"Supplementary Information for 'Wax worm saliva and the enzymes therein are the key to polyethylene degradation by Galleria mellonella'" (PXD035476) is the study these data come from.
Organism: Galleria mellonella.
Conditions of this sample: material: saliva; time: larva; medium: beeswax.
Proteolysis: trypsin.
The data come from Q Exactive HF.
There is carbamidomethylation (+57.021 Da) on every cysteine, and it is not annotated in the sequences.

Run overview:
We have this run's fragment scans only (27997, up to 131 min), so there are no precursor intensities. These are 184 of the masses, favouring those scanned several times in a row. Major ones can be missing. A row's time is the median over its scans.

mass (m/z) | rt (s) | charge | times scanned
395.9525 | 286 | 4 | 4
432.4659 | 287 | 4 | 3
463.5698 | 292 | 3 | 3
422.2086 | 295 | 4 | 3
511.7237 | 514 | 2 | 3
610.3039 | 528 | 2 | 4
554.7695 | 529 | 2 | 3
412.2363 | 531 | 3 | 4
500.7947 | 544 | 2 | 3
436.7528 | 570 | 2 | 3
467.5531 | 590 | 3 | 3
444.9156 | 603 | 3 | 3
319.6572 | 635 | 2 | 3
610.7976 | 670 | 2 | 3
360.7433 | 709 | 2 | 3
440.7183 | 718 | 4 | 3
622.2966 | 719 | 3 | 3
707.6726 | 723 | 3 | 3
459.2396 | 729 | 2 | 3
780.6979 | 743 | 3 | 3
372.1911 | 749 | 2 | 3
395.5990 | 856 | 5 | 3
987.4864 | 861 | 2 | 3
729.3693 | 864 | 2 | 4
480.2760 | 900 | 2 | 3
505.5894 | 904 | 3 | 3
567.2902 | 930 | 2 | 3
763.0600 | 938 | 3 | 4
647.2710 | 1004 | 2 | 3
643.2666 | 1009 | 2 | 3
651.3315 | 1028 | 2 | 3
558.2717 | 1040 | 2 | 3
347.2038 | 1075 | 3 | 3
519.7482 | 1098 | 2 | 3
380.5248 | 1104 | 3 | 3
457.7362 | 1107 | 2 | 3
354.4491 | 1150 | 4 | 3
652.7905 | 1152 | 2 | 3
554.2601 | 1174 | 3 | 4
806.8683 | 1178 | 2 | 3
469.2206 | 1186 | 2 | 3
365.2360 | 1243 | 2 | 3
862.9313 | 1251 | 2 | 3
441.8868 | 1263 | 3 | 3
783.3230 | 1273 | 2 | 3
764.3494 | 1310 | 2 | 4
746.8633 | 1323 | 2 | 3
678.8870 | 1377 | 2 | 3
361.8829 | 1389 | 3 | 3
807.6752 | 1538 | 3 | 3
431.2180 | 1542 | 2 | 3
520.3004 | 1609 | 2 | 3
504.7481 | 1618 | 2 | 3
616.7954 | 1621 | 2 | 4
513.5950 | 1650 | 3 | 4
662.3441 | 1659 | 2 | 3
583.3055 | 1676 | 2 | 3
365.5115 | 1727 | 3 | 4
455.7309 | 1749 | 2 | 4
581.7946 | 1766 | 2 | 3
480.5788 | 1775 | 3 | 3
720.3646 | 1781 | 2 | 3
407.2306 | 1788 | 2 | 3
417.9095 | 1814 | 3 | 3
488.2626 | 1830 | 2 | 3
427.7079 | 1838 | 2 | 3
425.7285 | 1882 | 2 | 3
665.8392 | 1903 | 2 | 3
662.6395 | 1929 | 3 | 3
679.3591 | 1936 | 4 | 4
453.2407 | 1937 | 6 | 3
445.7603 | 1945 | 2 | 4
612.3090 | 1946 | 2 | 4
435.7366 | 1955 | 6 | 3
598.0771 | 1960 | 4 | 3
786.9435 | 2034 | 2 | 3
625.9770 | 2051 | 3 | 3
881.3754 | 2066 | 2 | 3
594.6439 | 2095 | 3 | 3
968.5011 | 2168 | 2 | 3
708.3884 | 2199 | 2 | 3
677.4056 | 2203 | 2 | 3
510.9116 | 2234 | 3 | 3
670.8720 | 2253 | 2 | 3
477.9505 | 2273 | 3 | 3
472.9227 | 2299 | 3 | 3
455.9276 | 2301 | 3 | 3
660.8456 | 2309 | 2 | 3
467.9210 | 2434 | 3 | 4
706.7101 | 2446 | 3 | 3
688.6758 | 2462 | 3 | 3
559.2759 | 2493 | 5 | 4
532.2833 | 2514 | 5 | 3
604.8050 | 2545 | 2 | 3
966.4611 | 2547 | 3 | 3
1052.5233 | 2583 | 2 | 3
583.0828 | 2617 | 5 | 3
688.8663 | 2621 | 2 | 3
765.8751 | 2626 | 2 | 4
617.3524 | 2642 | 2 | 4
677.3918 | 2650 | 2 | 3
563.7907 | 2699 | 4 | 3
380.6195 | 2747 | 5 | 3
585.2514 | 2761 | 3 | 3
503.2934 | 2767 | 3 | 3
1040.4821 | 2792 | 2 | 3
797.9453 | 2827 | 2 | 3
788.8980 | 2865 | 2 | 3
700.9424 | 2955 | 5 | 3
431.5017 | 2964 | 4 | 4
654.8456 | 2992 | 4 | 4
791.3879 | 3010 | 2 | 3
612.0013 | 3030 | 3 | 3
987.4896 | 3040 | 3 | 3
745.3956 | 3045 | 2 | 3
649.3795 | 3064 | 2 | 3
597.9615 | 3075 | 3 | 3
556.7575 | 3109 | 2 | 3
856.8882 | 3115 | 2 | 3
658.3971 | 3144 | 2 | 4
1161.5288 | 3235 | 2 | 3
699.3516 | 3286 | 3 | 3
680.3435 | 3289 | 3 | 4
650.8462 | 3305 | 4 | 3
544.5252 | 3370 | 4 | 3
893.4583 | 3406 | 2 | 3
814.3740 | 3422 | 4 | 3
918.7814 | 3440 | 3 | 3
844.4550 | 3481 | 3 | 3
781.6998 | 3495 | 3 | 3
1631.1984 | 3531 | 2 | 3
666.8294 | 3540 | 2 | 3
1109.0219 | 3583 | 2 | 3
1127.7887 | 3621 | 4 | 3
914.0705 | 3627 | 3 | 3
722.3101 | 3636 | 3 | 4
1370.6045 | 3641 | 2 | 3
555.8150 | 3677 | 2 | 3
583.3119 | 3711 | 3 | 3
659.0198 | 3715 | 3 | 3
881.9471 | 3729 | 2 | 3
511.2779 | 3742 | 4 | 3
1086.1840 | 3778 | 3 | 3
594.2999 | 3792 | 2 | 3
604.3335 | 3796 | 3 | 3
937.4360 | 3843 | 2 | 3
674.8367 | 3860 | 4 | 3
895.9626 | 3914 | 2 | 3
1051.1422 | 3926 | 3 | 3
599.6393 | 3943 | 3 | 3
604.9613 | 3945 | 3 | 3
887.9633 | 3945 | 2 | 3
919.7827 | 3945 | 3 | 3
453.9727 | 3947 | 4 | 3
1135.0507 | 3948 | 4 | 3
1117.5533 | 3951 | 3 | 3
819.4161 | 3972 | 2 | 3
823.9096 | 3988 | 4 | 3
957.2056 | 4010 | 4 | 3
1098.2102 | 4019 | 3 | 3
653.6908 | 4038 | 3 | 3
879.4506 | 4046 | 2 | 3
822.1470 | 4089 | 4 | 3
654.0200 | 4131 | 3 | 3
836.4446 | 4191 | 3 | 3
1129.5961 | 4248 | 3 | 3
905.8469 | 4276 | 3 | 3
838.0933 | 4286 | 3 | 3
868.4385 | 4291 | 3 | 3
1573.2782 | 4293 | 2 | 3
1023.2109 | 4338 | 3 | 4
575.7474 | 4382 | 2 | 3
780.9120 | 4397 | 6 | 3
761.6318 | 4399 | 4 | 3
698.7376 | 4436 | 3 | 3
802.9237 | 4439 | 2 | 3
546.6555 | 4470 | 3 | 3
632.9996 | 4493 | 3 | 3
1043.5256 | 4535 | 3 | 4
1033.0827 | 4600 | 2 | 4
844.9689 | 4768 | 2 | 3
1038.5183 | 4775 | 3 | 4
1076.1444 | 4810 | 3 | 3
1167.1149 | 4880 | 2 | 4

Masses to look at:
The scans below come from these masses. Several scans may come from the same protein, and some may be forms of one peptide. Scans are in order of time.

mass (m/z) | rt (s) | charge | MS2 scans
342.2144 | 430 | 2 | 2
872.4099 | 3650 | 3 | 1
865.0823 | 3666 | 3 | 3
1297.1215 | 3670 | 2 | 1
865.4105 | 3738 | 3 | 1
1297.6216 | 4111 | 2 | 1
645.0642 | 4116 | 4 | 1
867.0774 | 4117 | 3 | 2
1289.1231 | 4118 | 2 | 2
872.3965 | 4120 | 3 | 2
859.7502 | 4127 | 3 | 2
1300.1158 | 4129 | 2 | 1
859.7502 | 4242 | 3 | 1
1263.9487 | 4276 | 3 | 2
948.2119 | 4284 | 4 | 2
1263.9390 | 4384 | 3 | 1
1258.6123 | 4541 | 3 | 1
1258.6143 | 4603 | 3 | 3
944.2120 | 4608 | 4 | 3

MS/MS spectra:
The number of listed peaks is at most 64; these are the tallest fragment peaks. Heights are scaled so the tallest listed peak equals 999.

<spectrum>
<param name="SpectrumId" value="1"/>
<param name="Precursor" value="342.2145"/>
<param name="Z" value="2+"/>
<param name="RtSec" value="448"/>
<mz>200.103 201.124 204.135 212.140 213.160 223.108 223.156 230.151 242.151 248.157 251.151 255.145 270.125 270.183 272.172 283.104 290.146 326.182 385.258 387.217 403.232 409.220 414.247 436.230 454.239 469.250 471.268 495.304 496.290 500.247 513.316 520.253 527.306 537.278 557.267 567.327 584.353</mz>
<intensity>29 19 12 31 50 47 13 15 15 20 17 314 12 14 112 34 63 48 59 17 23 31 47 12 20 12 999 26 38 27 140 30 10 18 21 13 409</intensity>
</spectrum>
Best candidate: VLGAAPR (fairly high)
Source protein: Arylphorin (LOC113516268, Q24995)
Annotation: 200.10 (int. GAA) | 213.16 (b_2) | 242.15 (int. LGA) | 255.15 (y_2-NH3) | 270.18 (b_3) | 272.17 (y_2) | 326.18 (y_3-NH3) | 414.25 (y_4) | 454.24 (y_5-NH3) | 471.27 (y_5) | 567.33 (y_6-NH3) | 584.35 (y_6)

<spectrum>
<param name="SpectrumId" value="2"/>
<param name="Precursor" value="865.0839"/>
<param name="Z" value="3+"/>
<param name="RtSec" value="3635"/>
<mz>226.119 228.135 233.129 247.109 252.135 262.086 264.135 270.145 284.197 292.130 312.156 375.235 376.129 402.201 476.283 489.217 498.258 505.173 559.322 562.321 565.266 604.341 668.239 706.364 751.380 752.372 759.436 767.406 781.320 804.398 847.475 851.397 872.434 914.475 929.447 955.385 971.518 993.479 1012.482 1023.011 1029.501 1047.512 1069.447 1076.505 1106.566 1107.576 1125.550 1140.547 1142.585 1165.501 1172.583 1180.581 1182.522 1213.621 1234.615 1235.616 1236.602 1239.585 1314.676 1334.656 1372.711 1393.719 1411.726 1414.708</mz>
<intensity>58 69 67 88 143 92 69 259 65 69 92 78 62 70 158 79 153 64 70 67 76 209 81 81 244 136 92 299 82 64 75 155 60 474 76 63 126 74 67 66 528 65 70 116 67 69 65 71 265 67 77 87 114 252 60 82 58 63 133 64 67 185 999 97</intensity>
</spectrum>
Best candidate: SSINYENM[+15.9949]NIPTALDFYQTSLR (high)
Source protein: Arylphorin (LOC113516268, Q24995)
Annotation: 228.14 (int. IN) | 262.09 (int. NM[+15.9949]) | 264.14 (int. YQ-CO) | 270.15 (b_3-H2O) | 292.13 (int. YQ) | 375.24 (y_3) | 376.13 (int. NM[+15.9949]N) | 402.20 (b_4) | 476.28 (y_4) | 489.22 (int. NM[+15.9949]NI) | 498.26 (int. PTALD) | 505.17 (int. ENM[+15.9949]N) | 565.27 (b_5) | 604.34 (y_5) | 706.36 (y_12++) | 767.41 (y_6) | 914.48 (y_7) | 955.39 (b_8) | 1012.48 (y_8-NH3) | 1029.50 (y_8) | 1125.55 (y_9-NH3) | 1142.59 (y_9) | 1182.52 (b_10) | 1213.62 (y_10) | 1314.68 (y_11) | 1393.72 (y_12-H2O) | 1411.73 (y_12)

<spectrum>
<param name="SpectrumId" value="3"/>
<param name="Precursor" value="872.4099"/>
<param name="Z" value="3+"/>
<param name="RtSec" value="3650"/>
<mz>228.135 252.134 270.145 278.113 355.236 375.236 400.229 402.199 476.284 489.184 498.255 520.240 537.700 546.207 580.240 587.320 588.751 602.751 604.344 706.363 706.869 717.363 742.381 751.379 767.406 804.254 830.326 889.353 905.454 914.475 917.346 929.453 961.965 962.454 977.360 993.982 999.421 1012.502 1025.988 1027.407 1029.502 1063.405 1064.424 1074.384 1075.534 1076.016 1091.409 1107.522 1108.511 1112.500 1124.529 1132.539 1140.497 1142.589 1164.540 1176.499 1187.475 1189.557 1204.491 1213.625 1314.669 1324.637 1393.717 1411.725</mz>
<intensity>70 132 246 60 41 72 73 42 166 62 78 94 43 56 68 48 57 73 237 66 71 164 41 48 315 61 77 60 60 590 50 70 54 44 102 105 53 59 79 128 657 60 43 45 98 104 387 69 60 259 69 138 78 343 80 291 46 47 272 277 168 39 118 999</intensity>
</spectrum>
Against scan 2, this peptide measures about 21.98 Da heavier. Shared peaks include scan 2's y_6, y_7, y_8, y_9, y_10, y_11, y_12 and y_12++. Shifted by that mass: scan 2's b_8 to 977.36, b_10 to 1204.49.
Best candidate: SSINYENM[+15.9949]NIPTALDFYQTSLR and a sodium ion in place of a proton (+21.982 Da), position not fixed by the fragments (fairly high)
Source protein: Arylphorin (LOC113516268, Q24995)
Annotation: 228.14 (int. IN) | 270.15 (b_3-H2O) | 278.11 (int. NY) | 375.24 (y_3) | 402.20 (b_4) | 476.28 (y_4) | 498.26 (int. PTALD) | 587.32 (y_5-NH3) | 604.34 (y_5) | 706.36 (y_12++) | 706.87 (y_12++ isotope) | 767.41 (y_6) | 830.33 (b_7) | 914.48 (y_7) | 977.36 (b_8) | 993.98 (y_17-CH4SO++) | 1025.99 (y_17++) | 1027.41 (b_9-CH4SO) | 1029.50 (y_8) | 1074.38 (b_9-NH3) | 1091.41 (b_9) | 1107.52 (y_18++) | 1132.54 (y_19-CH4SO++) | 1140.50 (b_10-CH4SO) | 1142.59 (y_9) | 1164.54 (y_19++) | 1176.50 (a_10) | 1187.48 (b_10-NH3) | 1204.49 (b_10) | 1213.63 (y_10) | 1314.67 (y_11) | 1393.72 (y_12-H2O) | 1411.73 (y_12)

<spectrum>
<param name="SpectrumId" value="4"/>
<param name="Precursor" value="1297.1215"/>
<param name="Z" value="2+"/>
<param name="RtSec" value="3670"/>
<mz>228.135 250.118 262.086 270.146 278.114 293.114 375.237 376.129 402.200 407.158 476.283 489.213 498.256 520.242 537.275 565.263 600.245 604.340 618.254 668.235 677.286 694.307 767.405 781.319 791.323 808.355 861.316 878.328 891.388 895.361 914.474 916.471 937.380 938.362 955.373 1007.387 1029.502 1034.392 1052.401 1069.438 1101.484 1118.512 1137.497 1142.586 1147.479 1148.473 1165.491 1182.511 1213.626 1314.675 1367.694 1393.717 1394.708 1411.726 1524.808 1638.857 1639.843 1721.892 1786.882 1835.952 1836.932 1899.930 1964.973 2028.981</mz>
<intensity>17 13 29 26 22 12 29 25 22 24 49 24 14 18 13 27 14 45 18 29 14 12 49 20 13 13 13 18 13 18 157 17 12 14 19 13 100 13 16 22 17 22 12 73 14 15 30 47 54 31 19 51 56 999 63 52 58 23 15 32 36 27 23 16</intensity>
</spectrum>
Same neutral mass as scan 2, at another charge. Recurring here: that scan's y_5, y_6, y_7, y_8, y_9, y_10, y_11 and y_12.
Best candidate: SSINYENM[+15.9949]NIPTALDFYQTSLR (high)
Source protein: Arylphorin (LOC113516268, Q24995)
Annotation: 228.14 (int. IN) | 250.12 (int. NY-CO) | 262.09 (int. NM[+15.9949]) | 270.15 (b_3-H2O) | 278.11 (int. NY) | 293.11 (int. YE) | 375.24 (y_3) | 376.13 (int. NM[+15.9949]N) | 402.20 (b_4) | 407.16 (int. NYE) | 476.28 (y_4) | 489.21 (int. NM[+15.9949]NI) | 498.26 (int. PTALD) | 520.24 (int. INYE) | 565.26 (b_5) | 604.34 (y_5) | 677.29 (b_6-NH3) | 694.31 (b_6) | 767.41 (y_6) | 791.32 (b_7-NH3) | 808.36 (b_7) | 891.39 (b_8-CH4SO) | 914.47 (y_7) | 937.38 (b_8-H2O) | 938.36 (b_8-NH3) | 1029.50 (y_8) | 1052.40 (b_9-NH3) | 1069.44 (b_9) | 1118.51 (b_10-CH4SO) | 1142.59 (y_9) | 1165.49 (b_10-NH3) | 1182.51 (b_10) | 1213.63 (y_10) | 1314.68 (y_11) | 1393.72 (y_12-H2O) | 1394.71 (y_12-NH3) | 1411.73 (y_12) | 1524.81 (y_13) | 1638.86 (y_14) | 1721.89 (y_15-CH4SO) | 1899.93 (y_16) | 1964.97 (y_17-CH4SO) | 2028.98 (y_17)

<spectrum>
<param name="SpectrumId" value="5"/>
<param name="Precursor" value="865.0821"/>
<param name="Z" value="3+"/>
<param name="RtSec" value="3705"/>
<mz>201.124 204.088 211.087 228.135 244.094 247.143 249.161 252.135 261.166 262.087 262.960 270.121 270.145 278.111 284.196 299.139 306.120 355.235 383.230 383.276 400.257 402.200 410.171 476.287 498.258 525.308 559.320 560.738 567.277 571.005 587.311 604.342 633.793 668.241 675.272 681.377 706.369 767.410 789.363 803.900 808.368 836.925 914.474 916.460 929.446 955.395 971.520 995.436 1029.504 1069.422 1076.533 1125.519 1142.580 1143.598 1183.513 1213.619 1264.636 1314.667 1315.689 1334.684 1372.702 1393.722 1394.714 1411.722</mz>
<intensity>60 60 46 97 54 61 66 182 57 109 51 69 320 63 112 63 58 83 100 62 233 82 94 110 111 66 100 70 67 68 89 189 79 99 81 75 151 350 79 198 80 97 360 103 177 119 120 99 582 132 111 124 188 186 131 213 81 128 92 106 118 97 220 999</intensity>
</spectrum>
The same neutral mass as scan 4, at another charge. Recurring here: scan 4's y_5, y_6, y_7, y_8, y_9, y_10, y_11 and y_12.
Best candidate: SSINYENM[+15.9949]NIPTALDFYQTSLR (high)
Source protein: Arylphorin (LOC113516268, Q24995)
Annotation: 201.12 (int. SI) | 228.14 (int. IN) | 244.09 (int. EN) | 262.09 (int. NM[+15.9949]) | 270.15 (b_3-H2O) | 278.11 (int. NY) | 383.23 (int. IPTA) | 402.20 (b_4) | 476.29 (y_4) | 498.26 (int. PTALD) | 587.31 (y_5-NH3) | 604.34 (y_5) | 706.37 (y_12++) | 767.41 (y_6) | 914.47 (y_7) | 955.40 (b_8) | 1029.50 (y_8) | 1069.42 (b_9) | 1142.58 (y_9) | 1213.62 (y_10) | 1314.67 (y_11) | 1393.72 (y_12-H2O) | 1394.71 (y_12-NH3) | 1411.72 (y_12)

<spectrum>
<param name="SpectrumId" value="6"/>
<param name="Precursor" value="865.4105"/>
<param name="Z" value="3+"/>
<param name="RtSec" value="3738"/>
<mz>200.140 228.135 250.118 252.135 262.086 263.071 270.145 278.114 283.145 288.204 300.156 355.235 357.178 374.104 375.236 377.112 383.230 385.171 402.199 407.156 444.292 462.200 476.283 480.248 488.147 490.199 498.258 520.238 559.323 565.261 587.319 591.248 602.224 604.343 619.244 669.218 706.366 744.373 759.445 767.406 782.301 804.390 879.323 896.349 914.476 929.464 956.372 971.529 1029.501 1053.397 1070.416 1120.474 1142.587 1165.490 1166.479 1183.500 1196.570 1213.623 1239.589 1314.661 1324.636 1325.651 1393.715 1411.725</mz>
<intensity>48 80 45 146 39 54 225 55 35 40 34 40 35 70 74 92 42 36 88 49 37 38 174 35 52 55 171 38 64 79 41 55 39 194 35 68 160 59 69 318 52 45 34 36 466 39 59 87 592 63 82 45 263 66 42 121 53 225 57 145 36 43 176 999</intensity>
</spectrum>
Against scan 2, the neutral mass is about 0.98 Da heavier. The peaks in common include scan 2's y_6, y_7, y_8, y_9, y_10, y_11, y_12 and y_12++. Moved by the same mass: scan 2's b_8 to 956.37, b_10 to 1183.50.
Best candidate: SSINYEN[+0.9840]M[+15.9949]NIPTALDFYQTSLR (fairly high)
Source protein: Arylphorin (LOC113516268, Q24995)
Annotation: 200.14 (int. IN-CO) | 228.14 (int. IN) | 250.12 (int. NY-CO) | 262.09 (int. M[+15.9949]N) | 263.07 (int. N[+0.9840]M[+15.9949]) | 270.15 (b_3-H2O) | 278.11 (int. NY) | 288.20 (y_2) | 300.16 (int. ALD) | 375.24 (y_3) | 377.11 (int. N[+0.9840]M[+15.9949]N) | 383.23 (int. IPTA) | 385.17 (b_4-NH3) | 402.20 (b_4) | 407.16 (int. NYE) | 476.28 (y_4) | 490.20 (int. N[+0.9840]M[+15.9949]NI) | 498.26 (int. PTALD) | 520.24 (int. INYE) | 565.26 (b_5) | 587.32 (y_5-NH3) | 604.34 (y_5) | 706.37 (y_12++) | 767.41 (y_6) | 914.48 (y_7) | 956.37 (b_8) | 1029.50 (y_8) | 1070.42 (b_9) | 1142.59 (y_9) | 1165.49 (b_10-H2O) | 1166.48 (b_10-NH3) | 1183.50 (b_10) | 1213.62 (y_10) | 1314.66 (y_11) | 1393.72 (y_12-H2O) | 1411.73 (y_12)

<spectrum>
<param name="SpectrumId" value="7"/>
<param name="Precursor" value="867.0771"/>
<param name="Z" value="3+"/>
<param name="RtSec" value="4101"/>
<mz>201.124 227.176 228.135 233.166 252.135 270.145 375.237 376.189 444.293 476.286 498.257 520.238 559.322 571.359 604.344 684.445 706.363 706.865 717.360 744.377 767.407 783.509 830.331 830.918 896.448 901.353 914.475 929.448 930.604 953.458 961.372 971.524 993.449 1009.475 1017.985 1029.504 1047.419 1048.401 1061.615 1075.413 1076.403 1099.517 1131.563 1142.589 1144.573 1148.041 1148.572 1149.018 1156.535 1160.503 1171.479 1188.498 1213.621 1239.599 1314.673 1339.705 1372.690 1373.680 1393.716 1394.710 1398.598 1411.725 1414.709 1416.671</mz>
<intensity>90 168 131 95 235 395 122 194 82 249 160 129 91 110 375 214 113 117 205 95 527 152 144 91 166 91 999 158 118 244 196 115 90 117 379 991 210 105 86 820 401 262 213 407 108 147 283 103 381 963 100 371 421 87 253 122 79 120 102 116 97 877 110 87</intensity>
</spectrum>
Against scan 3, the neutral mass is about 16.00 Da lighter. The peaks in common include scan 3's y_6, y_7, y_8, y_9, y_10, y_11, y_12 and y_12++. Shifted by that mass, divided by the ion's charge: that scan's b_8 to 961.37, b_9 to 1075.41, b_10 to 1188.50, y_17++ to 1017.99, y_18++ to 1099.52.
Best candidate: SSINYENMNIPTALDFYQTSLR + a sodium ion in place of a proton (+21.982 Da) (site open) (fairly high)
Source protein: Arylphorin (LOC113516268, Q24995)
Annotation: 201.12 (int. SI) | 228.14 (int. IN) | 270.15 (b_3-H2O) | 375.24 (y_3) | 376.19 (int. LDF) | 476.29 (y_4) | 498.26 (int. PTALD) | 604.34 (y_5) | 706.36 (y_12++) | 706.87 (y_12++ isotope) | 767.41 (y_6) | 830.33 (b_7) | 914.48 (y_7) | 961.37 (b_8) | 1009.48 (y_17-NH3++) | 1017.99 (y_17++) | 1029.50 (y_8) | 1047.42 (a_9) | 1075.41 (b_9) | 1099.52 (y_18++) | 1142.59 (y_9) | 1156.54 (y_19++) | 1160.50 (a_10) | 1171.48 (b_10-NH3) | 1188.50 (b_10) | 1213.62 (y_10) | 1314.67 (y_11) | 1393.72 (y_12-H2O) | 1394.71 (y_12-NH3) | 1411.73 (y_12)

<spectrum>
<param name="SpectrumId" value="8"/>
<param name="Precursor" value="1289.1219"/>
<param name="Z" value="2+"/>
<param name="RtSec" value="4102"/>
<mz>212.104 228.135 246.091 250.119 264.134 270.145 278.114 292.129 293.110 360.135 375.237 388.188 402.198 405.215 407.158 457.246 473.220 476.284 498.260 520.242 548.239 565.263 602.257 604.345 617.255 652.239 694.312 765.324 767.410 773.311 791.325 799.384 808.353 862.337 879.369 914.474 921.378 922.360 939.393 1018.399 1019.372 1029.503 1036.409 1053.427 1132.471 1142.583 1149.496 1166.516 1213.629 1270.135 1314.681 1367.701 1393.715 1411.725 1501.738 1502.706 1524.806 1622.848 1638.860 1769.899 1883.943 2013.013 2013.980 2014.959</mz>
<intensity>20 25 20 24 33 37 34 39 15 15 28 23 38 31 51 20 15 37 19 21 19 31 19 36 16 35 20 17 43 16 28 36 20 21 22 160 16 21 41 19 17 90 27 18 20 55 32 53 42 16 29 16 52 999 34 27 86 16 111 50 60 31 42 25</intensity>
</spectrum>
Compared with scan 5, the neutral mass is about 16.00 Da lighter. The peaks in common include scan 5's y_5, y_6, y_7, y_8, y_9, y_10, y_11 and y_12. Shifted by that mass: that scan's b_8 to 939.39, b_9 to 1053.43.
Best candidate: SSINYENMNIPTALDFYQTSLR (high)
Source protein: Arylphorin (LOC113516268, Q24995)
Annotation: 228.14 (int. IN) | 246.09 (int. NM) | 250.12 (int. NY-CO) | 264.13 (int. YQ-CO) | 270.15 (b_3-H2O) | 278.11 (int. NY) | 292.13 (int. YQ) | 360.14 (int. NMN) | 375.24 (y_3) | 402.20 (b_4) | 407.16 (int. NYE) | 473.22 (int. NMNI) | 476.28 (y_4) | 498.26 (int. PTALD) | 520.24 (int. INYE) | 548.24 (b_5-NH3) | 565.26 (b_5) | 604.35 (y_5) | 694.31 (b_6) | 767.41 (y_6) | 791.33 (b_7-NH3) | 808.35 (b_7) | 914.47 (y_7) | 921.38 (b_8-H2O) | 922.36 (b_8-NH3) | 939.39 (b_8) | 1029.50 (y_8) | 1036.41 (b_9-NH3) | 1053.43 (b_9) | 1142.58 (y_9) | 1149.50 (b_10-NH3) | 1166.52 (b_10) | 1213.63 (y_10) | 1314.68 (y_11) | 1393.72 (y_12-H2O) | 1411.73 (y_12) | 1524.81 (y_13) | 1638.86 (y_14) | 1769.90 (y_15) | 1883.94 (y_16) | 2013.01 (y_17)

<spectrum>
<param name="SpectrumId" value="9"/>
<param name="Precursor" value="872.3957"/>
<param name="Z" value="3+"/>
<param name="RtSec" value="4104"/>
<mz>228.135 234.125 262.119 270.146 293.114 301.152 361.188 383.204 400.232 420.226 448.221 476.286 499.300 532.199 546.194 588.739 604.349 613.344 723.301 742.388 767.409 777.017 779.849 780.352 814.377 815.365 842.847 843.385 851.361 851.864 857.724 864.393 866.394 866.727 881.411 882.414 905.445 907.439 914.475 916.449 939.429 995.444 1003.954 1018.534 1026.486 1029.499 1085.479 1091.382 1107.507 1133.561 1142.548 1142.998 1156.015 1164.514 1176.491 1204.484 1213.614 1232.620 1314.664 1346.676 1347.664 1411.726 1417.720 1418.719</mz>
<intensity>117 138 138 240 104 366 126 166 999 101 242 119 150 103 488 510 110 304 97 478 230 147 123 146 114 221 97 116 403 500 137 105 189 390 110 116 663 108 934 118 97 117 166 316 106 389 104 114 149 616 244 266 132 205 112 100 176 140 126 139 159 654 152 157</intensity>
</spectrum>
Against scan 8, this peptide measures about 37.94 Da heavier. Shared peaks include that scan's y_4, y_5, y_6, y_7, y_8, y_10, y_11 and y_12. Shifted by that mass: scan 8's b_9 to 1091.38.
Best candidate: SSINYENMNIPTALDFYQTSLR, carrying a calcium ion in place of two protons (+37.947 Da) at an undetermined site (fairly high)
Source protein: Arylphorin (LOC113516268, Q24995)
Annotation: 270.15 (b_3-H2O) | 476.29 (y_4) | 604.35 (y_5) | 767.41 (y_6) | 814.38 (y_20+++) | 843.39 (y_21+++) | 866.39 (precursor-H2O+++) | 866.73 (precursor-NH3+++) | 914.48 (y_7) | 1029.50 (y_8) | 1091.38 (b_9) | 1107.51 (y_18++) | 1156.02 (y_19-NH3++) | 1164.51 (y_19++) | 1204.48 (b_10) | 1213.61 (y_10) | 1314.66 (y_11) | 1411.73 (y_12)

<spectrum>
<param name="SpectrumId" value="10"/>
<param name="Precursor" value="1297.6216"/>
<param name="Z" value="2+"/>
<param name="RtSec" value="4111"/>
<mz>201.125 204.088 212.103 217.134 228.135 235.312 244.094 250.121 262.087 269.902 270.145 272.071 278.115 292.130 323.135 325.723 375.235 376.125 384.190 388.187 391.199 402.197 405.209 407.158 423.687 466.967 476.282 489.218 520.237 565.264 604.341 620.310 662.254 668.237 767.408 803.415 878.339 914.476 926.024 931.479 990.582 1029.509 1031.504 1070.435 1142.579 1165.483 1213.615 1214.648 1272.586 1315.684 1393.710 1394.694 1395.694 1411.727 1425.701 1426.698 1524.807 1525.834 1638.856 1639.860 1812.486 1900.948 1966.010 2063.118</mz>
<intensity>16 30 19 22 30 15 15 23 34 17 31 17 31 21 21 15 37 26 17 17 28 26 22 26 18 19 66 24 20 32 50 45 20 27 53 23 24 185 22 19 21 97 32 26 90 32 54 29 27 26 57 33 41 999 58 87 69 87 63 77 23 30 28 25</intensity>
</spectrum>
Best candidate: SSINYENM[+15.9949]NIPTALDFYQTSLR selected as M+1 (high)
Source protein: Arylphorin (LOC113516268, Q24995)
Annotation: 201.13 (int. SI) | 228.14 (int. IN) | 244.09 (int. EN) | 250.12 (int. NY-CO) | 262.09 (int. NM[+15.9949]) | 270.15 (b_3-H2O) | 278.12 (int. NY) | 292.13 (int. YQ) | 375.24 (y_3) | 384.19 (b_4-H2O) | 391.20 (int. INY) | 402.20 (b_4) | 407.16 (int. NYE) | 476.28 (y_4) | 520.24 (int. INYE) | 565.26 (b_5) | 604.34 (y_5) | 767.41 (y_6) | 914.48 (y_7) | 1029.51 (y_8) | 1142.58 (y_9) | 1165.48 (b_10-NH3) | 1213.62 (y_10) | 1393.71 (y_12-H2O) | 1394.69 (y_12-NH3) | 1395.69 (y_12-NH3 isotope) | 1411.73 (y_12) | 1524.81 (y_13) | 1638.86 (y_14) | 1639.86 (y_14 isotope)

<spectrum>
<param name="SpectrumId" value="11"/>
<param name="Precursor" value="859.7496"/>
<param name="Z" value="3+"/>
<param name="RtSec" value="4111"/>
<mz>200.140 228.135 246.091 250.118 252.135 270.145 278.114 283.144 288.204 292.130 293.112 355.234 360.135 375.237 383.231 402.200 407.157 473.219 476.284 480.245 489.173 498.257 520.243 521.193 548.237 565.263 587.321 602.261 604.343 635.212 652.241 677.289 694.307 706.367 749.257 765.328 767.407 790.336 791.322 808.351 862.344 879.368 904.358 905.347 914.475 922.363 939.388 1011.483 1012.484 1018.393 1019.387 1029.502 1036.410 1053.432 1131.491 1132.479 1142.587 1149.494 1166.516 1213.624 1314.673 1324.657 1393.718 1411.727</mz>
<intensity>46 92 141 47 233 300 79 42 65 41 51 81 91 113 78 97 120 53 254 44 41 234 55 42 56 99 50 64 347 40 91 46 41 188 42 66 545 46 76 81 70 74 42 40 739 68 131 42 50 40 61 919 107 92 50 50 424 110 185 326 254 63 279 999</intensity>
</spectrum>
Same neutral mass as scan 8, at another charge and at about the same time. Recurring here: scan 8's y_5, y_6, y_7, y_8, y_9, y_10, y_11 and y_12.
Best candidate: SSINYENMNIPTALDFYQTSLR (high)
Source protein: Arylphorin (LOC113516268, Q24995)
Annotation: 200.14 (int. IN-CO) | 228.14 (int. IN) | 246.09 (int. NM) | 250.12 (int. NY-CO) | 270.15 (b_3-H2O) | 278.11 (int. NY) | 288.20 (y_2) | 292.13 (int. YQ) | 293.11 (int. YE) | 360.14 (int. NMN) | 375.24 (y_3) | 383.23 (int. IPTA) | 402.20 (b_4) | 407.16 (int. NYE) | 473.22 (int. NMNI) | 476.28 (y_4) | 498.26 (int. PTALD) | 520.24 (int. INYE) | 548.24 (b_5-NH3) | 565.26 (b_5) | 587.32 (y_5-NH3) | 604.34 (y_5) | 694.31 (b_6) | 706.37 (y_12++) | 767.41 (y_6) | 790.34 (b_7-H2O) | 791.32 (b_7-NH3) | 808.35 (b_7) | 914.48 (y_7) | 922.36 (b_8-NH3) | 939.39 (b_8) | 1011.48 (y_8-H2O) | 1012.48 (y_8-NH3) | 1029.50 (y_8) | 1036.41 (b_9-NH3) | 1053.43 (b_9) | 1142.59 (y_9) | 1149.49 (b_10-NH3) | 1166.52 (b_10) | 1213.62 (y_10) | 1314.67 (y_11) | 1393.72 (y_12-H2O) | 1411.73 (y_12)

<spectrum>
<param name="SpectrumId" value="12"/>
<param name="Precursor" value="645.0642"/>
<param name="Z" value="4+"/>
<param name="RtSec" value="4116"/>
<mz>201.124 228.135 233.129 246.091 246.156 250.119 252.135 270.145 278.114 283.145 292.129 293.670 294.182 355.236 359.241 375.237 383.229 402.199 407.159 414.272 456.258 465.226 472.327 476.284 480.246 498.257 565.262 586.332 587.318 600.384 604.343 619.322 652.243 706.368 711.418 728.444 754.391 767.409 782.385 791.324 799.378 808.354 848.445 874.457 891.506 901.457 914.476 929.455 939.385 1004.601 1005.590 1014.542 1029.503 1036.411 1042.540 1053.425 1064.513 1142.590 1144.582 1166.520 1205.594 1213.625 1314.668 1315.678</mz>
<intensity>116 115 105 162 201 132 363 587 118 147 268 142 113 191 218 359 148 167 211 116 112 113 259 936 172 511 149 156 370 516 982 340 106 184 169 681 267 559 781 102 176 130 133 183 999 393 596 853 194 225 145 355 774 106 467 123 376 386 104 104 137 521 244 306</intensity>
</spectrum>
The same neutral mass as scan 11, at another charge and at about the same time. Recurring here: scan 11's y_5, y_6, y_7, y_8, y_9, y_10, y_11 and y_12++.
Best candidate: SSINYENMNIPTALDFYQTSLR (high)
Source protein: Arylphorin (LOC113516268, Q24995)
Annotation: 201.12 (int. SI) | 228.14 (int. IN) | 246.09 (int. NM) | 250.12 (int. NY-CO) | 270.15 (b_3-H2O) | 278.11 (int. NY) | 292.13 (int. YQ) | 293.67 (y_5-H2O++) | 375.24 (y_3) | 383.23 (int. IPTA) | 402.20 (b_4) | 407.16 (int. NYE) | 476.28 (y_4) | 498.26 (int. PTALD) | 565.26 (b_5) | 586.33 (y_5-H2O) | 587.32 (y_5-NH3) | 604.34 (y_5) | 706.37 (y_12++) | 754.39 (y_13-NH3++) | 767.41 (y_6) | 791.32 (b_7-NH3) | 808.35 (b_7) | 914.48 (y_7) | 939.39 (b_8) | 1029.50 (y_8) | 1036.41 (b_9-NH3) | 1053.43 (b_9) | 1142.59 (y_9) | 1166.52 (b_10) | 1213.63 (y_10) | 1314.67 (y_11) | 1315.68 (y_11 isotope)
Likely co-fragmented peptide: RGEIYYFIYQQILAR (3+, m/z 645.02): 246.16 (y_2) | 359.24 (y_3) | 456.26 (b_4) | 472.33 (y_4) | 600.38 (y_5) | 619.32 (b_5) | 728.44 (y_6) | 782.39 (b_6) | 891.51 (y_7) | 929.46 (b_7) | 1042.54 (b_8)

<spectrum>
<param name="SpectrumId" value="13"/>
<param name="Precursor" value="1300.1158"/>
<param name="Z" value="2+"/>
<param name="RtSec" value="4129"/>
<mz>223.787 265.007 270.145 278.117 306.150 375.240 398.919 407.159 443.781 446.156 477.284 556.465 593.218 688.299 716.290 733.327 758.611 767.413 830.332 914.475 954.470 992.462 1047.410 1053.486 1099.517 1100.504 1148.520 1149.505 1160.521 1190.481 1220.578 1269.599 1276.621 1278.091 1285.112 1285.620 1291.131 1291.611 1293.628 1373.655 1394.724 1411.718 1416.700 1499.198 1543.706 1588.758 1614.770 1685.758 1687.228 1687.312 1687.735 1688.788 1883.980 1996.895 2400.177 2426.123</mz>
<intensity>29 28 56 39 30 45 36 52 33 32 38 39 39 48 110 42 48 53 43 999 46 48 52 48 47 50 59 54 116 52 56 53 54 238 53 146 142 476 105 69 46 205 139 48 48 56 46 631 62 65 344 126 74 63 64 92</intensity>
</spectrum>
Best candidate: SSINYENMNIPTALDFYQTSLR + a sodium ion in place of a proton (+21.982 Da) (site open) (low)
Source protein: Arylphorin (LOC113516268, Q24995), if the peptide is right
Annotation: 270.15 (b_3-H2O) | 278.12 (int. NY) | 375.24 (y_3) | 688.30 (a_6) | 716.29 (b_6) | 767.41 (y_6) | 830.33 (b_7) | 914.48 (y_7) | 1099.52 (y_18++) | 1291.61 (precursor-NH3++) | 1411.72 (y_12) | 1685.76 (b_15)

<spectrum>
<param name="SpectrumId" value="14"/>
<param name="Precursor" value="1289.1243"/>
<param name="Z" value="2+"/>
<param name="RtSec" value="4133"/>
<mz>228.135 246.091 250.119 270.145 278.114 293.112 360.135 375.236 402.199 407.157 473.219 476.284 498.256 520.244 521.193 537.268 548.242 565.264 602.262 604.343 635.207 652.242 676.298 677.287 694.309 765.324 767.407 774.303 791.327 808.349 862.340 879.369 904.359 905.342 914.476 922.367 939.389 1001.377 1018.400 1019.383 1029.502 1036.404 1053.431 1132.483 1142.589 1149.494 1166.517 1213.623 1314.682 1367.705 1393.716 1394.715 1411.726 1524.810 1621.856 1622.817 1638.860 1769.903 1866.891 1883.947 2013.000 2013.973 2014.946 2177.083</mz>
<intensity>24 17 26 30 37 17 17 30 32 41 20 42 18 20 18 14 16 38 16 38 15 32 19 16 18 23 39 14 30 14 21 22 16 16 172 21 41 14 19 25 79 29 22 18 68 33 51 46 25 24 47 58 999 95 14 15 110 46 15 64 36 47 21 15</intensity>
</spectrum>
The same precursor as scan 8. The peaks in common include scan 8's y_9, y_10, y_11, y_12, y_13, y_14, y_15 and y_16.
Best candidate: SSINYENMNIPTALDFYQTSLR (high)
Source protein: Arylphorin (LOC113516268, Q24995)
Annotation: 228.14 (int. IN) | 246.09 (int. NM) | 250.12 (int. NY-CO) | 270.15 (b_3-H2O) | 278.11 (int. NY) | 293.11 (int. YE) | 360.14 (int. NMN) | 375.24 (y_3) | 402.20 (b_4) | 407.16 (int. NYE) | 473.22 (int. NMNI) | 476.28 (y_4) | 498.26 (int. PTALD) | 520.24 (int. INYE) | 537.27 (a_5) | 548.24 (b_5-NH3) | 565.26 (b_5) | 604.34 (y_5) | 676.30 (b_6-H2O) | 694.31 (b_6) | 767.41 (y_6) | 791.33 (b_7-NH3) | 808.35 (b_7) | 914.48 (y_7) | 922.37 (b_8-NH3) | 939.39 (b_8) | 1029.50 (y_8) | 1036.40 (b_9-NH3) | 1053.43 (b_9) | 1142.59 (y_9) | 1149.49 (b_10-NH3) | 1166.52 (b_10) | 1213.62 (y_10) | 1314.68 (y_11) | 1393.72 (y_12-H2O) | 1394.72 (y_12-H2O isotope) | 1411.73 (y_12) | 1524.81 (y_13) | 1638.86 (y_14) | 1769.90 (y_15) | 1883.95 (y_16)

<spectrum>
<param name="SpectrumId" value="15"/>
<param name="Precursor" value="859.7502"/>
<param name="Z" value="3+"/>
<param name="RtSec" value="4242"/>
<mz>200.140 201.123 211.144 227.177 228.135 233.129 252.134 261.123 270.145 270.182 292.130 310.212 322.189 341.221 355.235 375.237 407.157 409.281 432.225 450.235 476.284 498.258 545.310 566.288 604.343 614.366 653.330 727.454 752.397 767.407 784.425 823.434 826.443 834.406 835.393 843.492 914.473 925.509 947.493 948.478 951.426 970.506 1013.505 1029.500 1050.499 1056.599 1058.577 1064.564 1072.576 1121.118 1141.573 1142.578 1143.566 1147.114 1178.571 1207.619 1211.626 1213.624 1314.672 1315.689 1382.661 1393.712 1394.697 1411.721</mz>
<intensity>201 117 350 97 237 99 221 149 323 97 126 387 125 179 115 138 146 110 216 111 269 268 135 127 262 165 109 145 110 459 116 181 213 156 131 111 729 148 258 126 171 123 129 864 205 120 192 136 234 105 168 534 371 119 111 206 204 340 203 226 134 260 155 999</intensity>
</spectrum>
Same neutral mass as scan 8, in a different charge state, but 2 min later. Recurring here: that scan's y_5, y_6, y_7, y_8, y_9, y_10, y_11 and y_12.
Best candidate: SSINYENMNIPTALDFYQTSLR (fairly high)
Source protein: Arylphorin (LOC113516268, Q24995)
Annotation: 270.15 (b_3-H2O) | 375.24 (y_3) | 407.16 (int. NYE) | 476.28 (y_4) | 498.26 (int. PTALD) | 604.34 (y_5) | 767.41 (y_6) | 914.47 (y_7) | 1029.50 (y_8) | 1142.58 (y_9) | 1213.62 (y_10) | 1314.67 (y_11) | 1393.71 (y_12-H2O) | 1394.70 (y_12-NH3) | 1411.72 (y_12)

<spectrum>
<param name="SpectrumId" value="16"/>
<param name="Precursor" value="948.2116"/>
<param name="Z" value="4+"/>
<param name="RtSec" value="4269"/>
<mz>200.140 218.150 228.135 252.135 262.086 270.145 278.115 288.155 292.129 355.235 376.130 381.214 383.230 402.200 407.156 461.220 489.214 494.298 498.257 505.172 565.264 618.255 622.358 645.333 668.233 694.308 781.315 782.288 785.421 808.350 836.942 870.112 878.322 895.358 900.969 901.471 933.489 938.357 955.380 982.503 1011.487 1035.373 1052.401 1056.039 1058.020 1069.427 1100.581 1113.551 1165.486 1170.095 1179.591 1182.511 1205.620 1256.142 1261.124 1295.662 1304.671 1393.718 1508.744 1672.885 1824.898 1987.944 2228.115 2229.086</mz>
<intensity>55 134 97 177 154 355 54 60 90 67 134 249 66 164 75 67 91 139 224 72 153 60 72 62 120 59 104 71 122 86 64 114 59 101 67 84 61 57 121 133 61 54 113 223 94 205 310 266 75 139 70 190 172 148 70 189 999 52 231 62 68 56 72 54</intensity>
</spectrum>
Compared with scan 2, this peptide measures about 1196.59 Da heavier. Recurring here: scan 2's b_4, b_5, b_8 and b_10. Moved by the same mass, divided by the ion's charge: that scan's y_4 to 1672.89 (y_14 here), y_12++ to 1304.67 (y_22++ here).
Best candidate: SSINYENM[+15.9949]NIPTALDFYQTSLRDPAFYQLYAK (high)
Source protein: Arylphorin (LOC113516268, Q24995)
Annotation: 200.14 (y_2-H2O) | 218.15 (y_2) | 228.14 (int. IN) | 262.09 (int. NM[+15.9949]) | 270.15 (b_3-H2O) | 278.12 (int. NY) | 288.16 (b_3) | 292.13 (int. YQ) | 376.13 (int. NM[+15.9949]N) | 381.21 (y_3) | 383.23 (int. IPTA) | 402.20 (b_4) | 407.16 (int. NYE) | 489.21 (int. NM[+15.9949]NI) | 494.30 (y_4) | 498.26 (int. PTALD) | 505.17 (int. ENM[+15.9949]N) | 565.26 (b_5) | 622.36 (y_5) | 694.31 (b_6) | 785.42 (y_6) | 808.35 (b_7) | 836.94 (y_14++) | 870.11 (y_22+++) | 900.97 (y_15++) | 901.47 (y_15++ isotope) | 938.36 (b_8-NH3) | 955.38 (b_8) | 982.50 (y_16++) | 1052.40 (b_9-NH3) | 1056.04 (y_17++) | 1069.43 (b_9) | 1100.58 (y_9) | 1113.55 (y_18++) | 1165.49 (b_10-NH3) | 1170.10 (y_19++) | 1182.51 (b_10) | 1205.62 (y_20++) | 1256.14 (y_21++) | 1295.66 (y_22-H2O++) | 1304.67 (y_22++) | 1672.89 (y_14)

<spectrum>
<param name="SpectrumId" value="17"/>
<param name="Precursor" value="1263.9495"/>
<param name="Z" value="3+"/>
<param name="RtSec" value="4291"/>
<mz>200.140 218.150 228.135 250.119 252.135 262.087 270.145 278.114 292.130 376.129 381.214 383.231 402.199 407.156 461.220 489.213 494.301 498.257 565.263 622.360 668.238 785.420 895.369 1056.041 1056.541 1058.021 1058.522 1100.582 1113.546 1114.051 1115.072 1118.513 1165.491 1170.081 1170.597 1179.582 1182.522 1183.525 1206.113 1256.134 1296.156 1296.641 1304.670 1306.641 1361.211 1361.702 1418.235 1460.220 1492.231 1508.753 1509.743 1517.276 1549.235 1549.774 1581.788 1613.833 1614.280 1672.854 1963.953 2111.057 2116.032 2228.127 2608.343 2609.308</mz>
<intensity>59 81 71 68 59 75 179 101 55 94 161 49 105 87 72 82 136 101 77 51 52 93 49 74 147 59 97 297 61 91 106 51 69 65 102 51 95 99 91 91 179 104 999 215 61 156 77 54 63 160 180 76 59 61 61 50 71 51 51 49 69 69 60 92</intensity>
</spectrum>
Same neutral mass as scan 16, in a different charge state and at about the same time. Shared peaks include that scan's y_6, y_9, y_14, y_17++, y_18++, y_19++, y_21++ and y_22++.
Best candidate: SSINYENM[+15.9949]NIPTALDFYQTSLRDPAFYQLYAK (high)
Source protein: Arylphorin (LOC113516268, Q24995)
Annotation: 200.14 (y_2-H2O) | 218.15 (y_2) | 228.14 (int. IN) | 250.12 (int. NY-CO) | 262.09 (int. NM[+15.9949]) | 270.15 (b_3-H2O) | 278.11 (int. NY) | 292.13 (int. YQ) | 376.13 (int. NM[+15.9949]N) | 381.21 (y_3) | 383.23 (int. IPTA) | 402.20 (b_4) | 407.16 (int. NYE) | 489.21 (int. NM[+15.9949]NI) | 494.30 (y_4) | 498.26 (int. PTALD) | 565.26 (b_5) | 622.36 (y_5) | 785.42 (y_6) | 1056.04 (y_17++) | 1056.54 (y_17++ isotope) | 1100.58 (y_9) | 1113.55 (y_18++) | 1114.05 (y_18++ isotope) | 1118.51 (b_10-CH4SO) | 1165.49 (b_10-NH3) | 1170.08 (y_19++) | 1182.52 (b_10) | 1183.53 (b_10 isotope) | 1256.13 (y_21++) | 1296.16 (y_22-NH3++) | 1304.67 (y_22++) | 1361.21 (y_23++) | 1361.70 (y_23++ isotope) | 1418.24 (y_24++) | 1672.85 (y_14) | 1963.95 (y_16) | 2111.06 (y_17) | 2608.34 (y_22)

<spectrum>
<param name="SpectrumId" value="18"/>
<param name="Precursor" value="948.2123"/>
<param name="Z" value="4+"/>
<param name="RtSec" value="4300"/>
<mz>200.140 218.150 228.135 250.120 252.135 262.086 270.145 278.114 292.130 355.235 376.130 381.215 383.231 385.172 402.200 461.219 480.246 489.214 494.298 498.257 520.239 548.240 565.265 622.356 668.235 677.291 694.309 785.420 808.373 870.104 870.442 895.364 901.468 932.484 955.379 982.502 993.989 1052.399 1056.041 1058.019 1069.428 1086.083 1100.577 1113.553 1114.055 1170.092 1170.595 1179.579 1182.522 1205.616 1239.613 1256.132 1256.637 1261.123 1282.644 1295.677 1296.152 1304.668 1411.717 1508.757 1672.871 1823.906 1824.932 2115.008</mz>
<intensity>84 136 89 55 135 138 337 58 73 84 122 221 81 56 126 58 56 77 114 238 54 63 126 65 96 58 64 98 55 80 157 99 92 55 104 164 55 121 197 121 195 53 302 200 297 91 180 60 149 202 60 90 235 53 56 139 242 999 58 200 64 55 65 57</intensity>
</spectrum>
Same precursor as scan 16. Recurring here: that scan's y_16++, y_17++, y_18++, y_19++, y_20++, y_21++, y_22++ and y_22+++.
Best candidate: SSINYENM[+15.9949]NIPTALDFYQTSLRDPAFYQLYAK (high)
Source protein: Arylphorin (LOC113516268, Q24995)
Annotation: 200.14 (y_2-H2O) | 218.15 (y_2) | 228.14 (int. IN) | 250.12 (int. NY-CO) | 262.09 (int. NM[+15.9949]) | 270.15 (b_3-H2O) | 278.11 (int. NY) | 292.13 (int. YQ) | 376.13 (int. NM[+15.9949]N) | 381.22 (y_3) | 383.23 (int. IPTA) | 385.17 (b_4-NH3) | 402.20 (b_4) | 489.21 (int. NM[+15.9949]NI) | 494.30 (y_4) | 498.26 (int. PTALD) | 520.24 (int. INYE) | 548.24 (b_5-NH3) | 565.27 (b_5) | 622.36 (y_5) | 694.31 (b_6) | 785.42 (y_6) | 870.10 (y_22+++) | 870.44 (y_22+++ isotope) | 932.48 (y_7) | 955.38 (b_8) | 982.50 (y_16++) | 1052.40 (b_9-NH3) | 1056.04 (y_17++) | 1069.43 (b_9) | 1100.58 (y_9) | 1113.55 (y_18++) | 1114.06 (y_18++ isotope) | 1170.09 (y_19++) | 1170.60 (y_19++ isotope) | 1182.52 (b_10) | 1205.62 (y_20++) | 1256.13 (y_21++) | 1256.64 (y_21++ isotope) | 1295.68 (y_22-H2O++) | 1296.15 (y_22-NH3++) | 1304.67 (y_22++) | 1672.87 (y_14)

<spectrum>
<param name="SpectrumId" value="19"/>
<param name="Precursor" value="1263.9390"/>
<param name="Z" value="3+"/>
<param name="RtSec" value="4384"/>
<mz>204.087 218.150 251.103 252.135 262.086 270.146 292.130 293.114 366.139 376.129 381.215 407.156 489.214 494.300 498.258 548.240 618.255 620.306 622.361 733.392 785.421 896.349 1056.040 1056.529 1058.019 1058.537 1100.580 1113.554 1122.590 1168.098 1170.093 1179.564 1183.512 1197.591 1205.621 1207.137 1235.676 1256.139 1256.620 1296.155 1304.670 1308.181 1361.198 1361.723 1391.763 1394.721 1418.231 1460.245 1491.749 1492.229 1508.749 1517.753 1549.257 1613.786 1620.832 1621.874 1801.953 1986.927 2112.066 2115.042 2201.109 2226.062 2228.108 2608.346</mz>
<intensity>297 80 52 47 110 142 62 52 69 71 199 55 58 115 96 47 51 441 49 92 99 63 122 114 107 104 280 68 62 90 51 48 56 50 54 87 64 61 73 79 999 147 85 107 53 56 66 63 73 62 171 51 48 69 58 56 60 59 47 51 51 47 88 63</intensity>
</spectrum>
The same neutral mass as scan 16, at another charge, but 2 min later. The peaks in common include scan 16's y_6, y_9, y_17++, y_18++, y_19++, y_20++, y_21++ and y_22++.
Best candidate: SSINYENM[+15.9949]NIPTALDFYQTSLRDPAFYQLYAK (fairly high)
Source protein: Arylphorin (LOC113516268, Q24995)
Annotation: 218.15 (y_2) | 262.09 (int. NM[+15.9949]) | 270.15 (b_3-H2O) | 292.13 (int. YQ) | 293.11 (int. YE) | 376.13 (int. NM[+15.9949]N) | 381.22 (y_3) | 407.16 (int. NYE) | 489.21 (int. NM[+15.9949]NI) | 494.30 (y_4) | 498.26 (int. PTALD) | 548.24 (b_5-NH3) | 622.36 (y_5) | 785.42 (y_6) | 1056.04 (y_17++) | 1100.58 (y_9) | 1113.55 (y_18++) | 1170.09 (y_19++) | 1197.59 (y_10-H2O) | 1205.62 (y_20++) | 1256.14 (y_21++) | 1296.16 (y_22-NH3++) | 1304.67 (y_22++) | 1361.20 (y_23++) | 1418.23 (y_24++) | 1491.75 (y_25++) | 2226.06 (y_18) | 2608.35 (y_22)

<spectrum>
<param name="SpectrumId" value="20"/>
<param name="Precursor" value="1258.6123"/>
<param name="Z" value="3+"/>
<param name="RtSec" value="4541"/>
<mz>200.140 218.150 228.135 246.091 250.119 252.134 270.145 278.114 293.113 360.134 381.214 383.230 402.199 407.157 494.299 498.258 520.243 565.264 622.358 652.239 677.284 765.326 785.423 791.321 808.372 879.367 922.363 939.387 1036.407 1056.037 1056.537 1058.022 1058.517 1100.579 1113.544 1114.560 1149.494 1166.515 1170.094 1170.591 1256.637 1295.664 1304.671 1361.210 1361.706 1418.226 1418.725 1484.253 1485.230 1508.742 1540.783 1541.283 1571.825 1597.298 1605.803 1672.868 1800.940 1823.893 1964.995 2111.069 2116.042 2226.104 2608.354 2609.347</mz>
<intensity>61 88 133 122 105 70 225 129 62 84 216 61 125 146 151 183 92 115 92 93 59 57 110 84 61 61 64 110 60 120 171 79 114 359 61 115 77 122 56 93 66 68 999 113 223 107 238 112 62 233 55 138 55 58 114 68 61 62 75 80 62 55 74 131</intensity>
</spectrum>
Compared with scan 19, this peptide measures about 15.98 Da lighter. Recurring here: that scan's y_9, y_17++, y_18, y_18++, y_19++, y_22++, y_23++ and y_24++.
Best candidate: SSINYENMNIPTALDFYQTSLRDPAFYQLYAK (high)
Source protein: Arylphorin (LOC113516268, Q24995)
Annotation: 200.14 (y_2-H2O) | 218.15 (y_2) | 228.14 (int. IN) | 246.09 (int. NM) | 250.12 (int. NY-CO) | 270.15 (b_3-H2O) | 278.11 (int. NY) | 293.11 (int. YE) | 360.13 (int. NMN) | 381.21 (y_3) | 383.23 (int. IPTA) | 402.20 (b_4) | 407.16 (int. NYE) | 494.30 (y_4) | 498.26 (int. PTALD) | 520.24 (int. INYE) | 565.26 (b_5) | 622.36 (y_5) | 677.28 (b_6-NH3) | 785.42 (y_6) | 791.32 (b_7-NH3) | 922.36 (b_8-NH3) | 939.39 (b_8) | 1036.41 (b_9-NH3) | 1056.04 (y_17++) | 1056.54 (y_17++ isotope) | 1100.58 (y_9) | 1113.54 (y_18++) | 1149.49 (b_10-NH3) | 1166.52 (b_10) | 1170.09 (y_19++) | 1170.59 (y_19++ isotope) | 1295.66 (y_22-H2O++) | 1304.67 (y_22++) | 1361.21 (y_23++) | 1361.71 (y_23++ isotope) | 1418.23 (y_24++) | 1418.73 (y_24++ isotope) | 1540.78 (y_26++) | 1541.28 (y_26++ isotope) | 1571.83 (y_13) | 1672.87 (y_14) | 1800.94 (y_15) | 2111.07 (y_17) | 2226.10 (y_18)

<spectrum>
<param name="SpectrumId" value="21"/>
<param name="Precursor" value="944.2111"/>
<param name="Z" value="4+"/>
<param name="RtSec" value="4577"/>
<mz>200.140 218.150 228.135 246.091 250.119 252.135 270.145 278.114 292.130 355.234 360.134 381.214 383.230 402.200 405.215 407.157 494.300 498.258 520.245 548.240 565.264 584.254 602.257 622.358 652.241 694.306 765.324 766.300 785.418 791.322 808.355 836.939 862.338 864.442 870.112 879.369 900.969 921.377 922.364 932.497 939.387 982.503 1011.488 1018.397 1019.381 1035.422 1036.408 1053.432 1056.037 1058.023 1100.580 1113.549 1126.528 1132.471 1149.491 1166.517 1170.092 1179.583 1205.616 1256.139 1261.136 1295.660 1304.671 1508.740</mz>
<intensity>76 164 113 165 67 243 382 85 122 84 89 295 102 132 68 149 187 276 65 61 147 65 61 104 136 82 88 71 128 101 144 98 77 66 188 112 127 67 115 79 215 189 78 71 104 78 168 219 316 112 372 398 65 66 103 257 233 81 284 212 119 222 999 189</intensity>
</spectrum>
Same neutral mass as scan 20, at another charge. Recurring here: scan 20's y_4, y_5, y_6, y_9, y_17++, y_18++, y_19++ and y_22++.
Best candidate: SSINYENMNIPTALDFYQTSLRDPAFYQLYAK (high)
Source protein: Arylphorin (LOC113516268, Q24995)
Annotation: 200.14 (y_2-H2O) | 218.15 (y_2) | 228.14 (int. IN) | 246.09 (int. NM) | 250.12 (int. NY-CO) | 270.15 (b_3-H2O) | 278.11 (int. NY) | 292.13 (int. YQ) | 360.13 (int. NMN) | 381.21 (y_3) | 383.23 (int. IPTA) | 402.20 (b_4) | 405.22 (int. YQL) | 407.16 (int. NYE) | 494.30 (y_4) | 498.26 (int. PTALD) | 520.25 (int. INYE) | 548.24 (b_5-NH3) | 565.26 (b_5) | 622.36 (y_5) | 694.31 (b_6) | 785.42 (y_6) | 791.32 (b_7-NH3) | 808.36 (b_7) | 836.94 (y_14++) | 870.11 (y_22+++) | 900.97 (y_15++) | 921.38 (b_8-H2O) | 922.36 (b_8-NH3) | 932.50 (y_7) | 939.39 (b_8) | 982.50 (y_16++) | 1035.42 (b_9-H2O) | 1036.41 (b_9-NH3) | 1053.43 (b_9) | 1056.04 (y_17++) | 1100.58 (y_9) | 1113.55 (y_18++) | 1149.49 (b_10-NH3) | 1166.52 (b_10) | 1170.09 (y_19++) | 1205.62 (y_20++) | 1256.14 (y_21++) | 1295.66 (y_22-H2O++) | 1304.67 (y_22++)

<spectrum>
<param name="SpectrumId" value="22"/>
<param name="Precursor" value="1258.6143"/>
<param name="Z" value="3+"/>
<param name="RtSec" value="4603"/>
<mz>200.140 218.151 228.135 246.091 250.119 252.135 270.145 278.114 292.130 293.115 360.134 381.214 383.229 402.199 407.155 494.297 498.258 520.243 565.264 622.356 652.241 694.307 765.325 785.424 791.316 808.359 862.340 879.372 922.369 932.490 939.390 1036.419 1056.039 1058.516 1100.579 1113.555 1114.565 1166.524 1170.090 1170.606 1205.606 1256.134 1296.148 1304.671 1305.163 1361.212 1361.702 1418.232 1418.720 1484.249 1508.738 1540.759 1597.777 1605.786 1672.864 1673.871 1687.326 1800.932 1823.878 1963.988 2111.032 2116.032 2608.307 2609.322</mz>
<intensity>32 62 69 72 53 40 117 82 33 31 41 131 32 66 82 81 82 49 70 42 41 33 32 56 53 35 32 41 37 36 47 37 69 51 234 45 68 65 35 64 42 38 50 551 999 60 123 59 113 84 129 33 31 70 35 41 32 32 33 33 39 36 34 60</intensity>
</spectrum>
Same neutral mass as scan 21, at another charge and at about the same time. The peaks in common include scan 21's y_7, y_9, y_17++, y_18++, y_19++, y_20++, y_21++ and y_22++.
Best candidate: SSINYENMNIPTALDFYQTSLRDPAFYQLYAK (high)
Source protein: Arylphorin (LOC113516268, Q24995)
Annotation: 200.14 (y_2-H2O) | 218.15 (y_2) | 228.14 (int. IN) | 246.09 (int. NM) | 250.12 (int. NY-CO) | 270.15 (b_3-H2O) | 278.11 (int. NY) | 292.13 (int. YQ) | 293.12 (int. YE) | 360.13 (int. NMN) | 381.21 (y_3) | 383.23 (int. IPTA) | 402.20 (b_4) | 407.16 (int. NYE) | 494.30 (y_4) | 498.26 (int. PTALD) | 520.24 (int. INYE) | 565.26 (b_5) | 622.36 (y_5) | 694.31 (b_6) | 785.42 (y_6) | 791.32 (b_7-NH3) | 808.36 (b_7) | 922.37 (b_8-NH3) | 932.49 (y_7) | 939.39 (b_8) | 1036.42 (b_9-NH3) | 1056.04 (y_17++) | 1100.58 (y_9) | 1113.56 (y_18++) | 1166.52 (b_10) | 1170.09 (y_19++) | 1205.61 (y_20++) | 1256.13 (y_21++) | 1296.15 (y_22-NH3++) | 1304.67 (y_22++) | 1305.16 (y_22++ isotope) | 1361.21 (y_23++) | 1361.70 (y_23++ isotope) | 1418.23 (y_24++) | 1540.76 (y_26++) | 1672.86 (y_14) | 1673.87 (y_14 isotope) | 1800.93 (y_15) | 1963.99 (y_16) | 2111.03 (y_17) | 2608.31 (y_22) | 2609.32 (y_22 isotope)

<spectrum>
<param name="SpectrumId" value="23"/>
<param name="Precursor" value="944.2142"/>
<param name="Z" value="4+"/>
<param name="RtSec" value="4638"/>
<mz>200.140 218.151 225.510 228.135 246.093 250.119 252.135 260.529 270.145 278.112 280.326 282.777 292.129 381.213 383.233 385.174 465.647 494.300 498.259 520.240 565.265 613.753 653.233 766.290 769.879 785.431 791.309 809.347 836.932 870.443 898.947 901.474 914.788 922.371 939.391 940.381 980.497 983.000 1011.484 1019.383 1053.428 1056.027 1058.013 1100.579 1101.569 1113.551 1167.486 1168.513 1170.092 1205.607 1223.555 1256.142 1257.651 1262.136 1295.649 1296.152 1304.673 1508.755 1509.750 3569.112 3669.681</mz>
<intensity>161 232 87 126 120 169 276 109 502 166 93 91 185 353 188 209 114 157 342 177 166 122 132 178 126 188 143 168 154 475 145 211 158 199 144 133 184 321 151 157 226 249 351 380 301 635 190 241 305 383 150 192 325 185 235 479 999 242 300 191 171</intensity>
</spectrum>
Same neutral mass as scan 22, in a different charge state. The peaks in common include scan 22's y_6, y_9, y_17++, y_18++, y_19++, y_20++, y_21++ and y_22++.
Best candidate: SSINYENMNIPTALDFYQTSLRDPAFYQLYAK (fairly high)
Source protein: Arylphorin (LOC113516268, Q24995)
Annotation: 200.14 (y_2-H2O) | 218.15 (y_2) | 228.14 (int. IN) | 246.09 (int. NM) | 250.12 (int. NY-CO) | 270.15 (b_3-H2O) | 278.11 (int. NY) | 292.13 (int. YQ) | 381.21 (y_3) | 383.23 (int. IPTA) | 385.17 (b_4-NH3) | 494.30 (y_4) | 498.26 (int. PTALD) | 520.24 (int. INYE) | 565.27 (b_5) | 785.43 (y_6) | 791.31 (b_7-NH3) | 836.93 (y_14++) | 922.37 (b_8-NH3) | 939.39 (b_8) | 1053.43 (b_9) | 1056.03 (y_17++) | 1100.58 (y_9) | 1113.55 (y_18++) | 1170.09 (y_19++) | 1205.61 (y_20++) | 1256.14 (y_21++) | 1295.65 (y_22-H2O++) | 1296.15 (y_22-NH3++) | 1304.67 (y_22++)

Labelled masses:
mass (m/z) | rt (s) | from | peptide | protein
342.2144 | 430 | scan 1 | VLGAAPR | LOC113516268
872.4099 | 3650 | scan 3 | SSINYENM[+15.9949]NIPTALDFYQTSLR and a sodium ion in place of a proton (+21.982 Da), position not fixed by the fragments | LOC113516268
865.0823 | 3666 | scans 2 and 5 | SSINYENM[+15.9949]NIPTALDFYQTSLR | LOC113516268
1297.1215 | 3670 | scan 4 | SSINYENM[+15.9949]NIPTALDFYQTSLR | LOC113516268
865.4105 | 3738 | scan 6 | SSINYEN[+0.9840]M[+15.9949]NIPTALDFYQTSLR | LOC113516268
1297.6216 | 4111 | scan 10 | SSINYENM[+15.9949]NIPTALDFYQTSLR selected as M+1 | LOC113516268
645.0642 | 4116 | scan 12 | SSINYENMNIPTALDFYQTSLR | LOC113516268
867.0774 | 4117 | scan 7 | SSINYENMNIPTALDFYQTSLR plus a sodium ion in place of a proton (+21.982 Da), site not determined | LOC113516268
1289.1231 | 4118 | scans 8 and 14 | SSINYENMNIPTALDFYQTSLR | LOC113516268
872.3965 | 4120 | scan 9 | SSINYENMNIPTALDFYQTSLR and a calcium ion in place of two protons (+37.947 Da), position not fixed by the fragments | LOC113516268
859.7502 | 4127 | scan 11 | SSINYENMNIPTALDFYQTSLR | LOC113516268
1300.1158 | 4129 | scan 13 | SSINYENMNIPTALDFYQTSLR with a sodium ion in place of a proton (+21.982 Da) (unlocalised) (only a guess) | LOC113516268, if the peptide is right
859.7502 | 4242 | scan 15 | SSINYENMNIPTALDFYQTSLR | LOC113516268
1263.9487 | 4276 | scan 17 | SSINYENM[+15.9949]NIPTALDFYQTSLRDPAFYQLYAK | LOC113516268
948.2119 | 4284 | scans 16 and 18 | SSINYENM[+15.9949]NIPTALDFYQTSLRDPAFYQLYAK | LOC113516268
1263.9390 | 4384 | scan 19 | SSINYENM[+15.9949]NIPTALDFYQTSLRDPAFYQLYAK | LOC113516268
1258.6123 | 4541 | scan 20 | SSINYENMNIPTALDFYQTSLRDPAFYQLYAK | LOC113516268
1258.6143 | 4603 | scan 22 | SSINYENMNIPTALDFYQTSLRDPAFYQLYAK | LOC113516268
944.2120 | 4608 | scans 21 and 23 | SSINYENMNIPTALDFYQTSLRDPAFYQLYAK | LOC113516268

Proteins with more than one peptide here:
- Scans 1, 2, 3, 4, 5, 6, 7, 8, 9, 10, 11, 12, 14, 15, 16, 17, 18, 19, 20, 21, 22 and 23: 3 peptides of Arylphorin (LOC113516268, Q24995). These scans cover residues 398-436 of its 702 residues. Scan 13 may belong here too.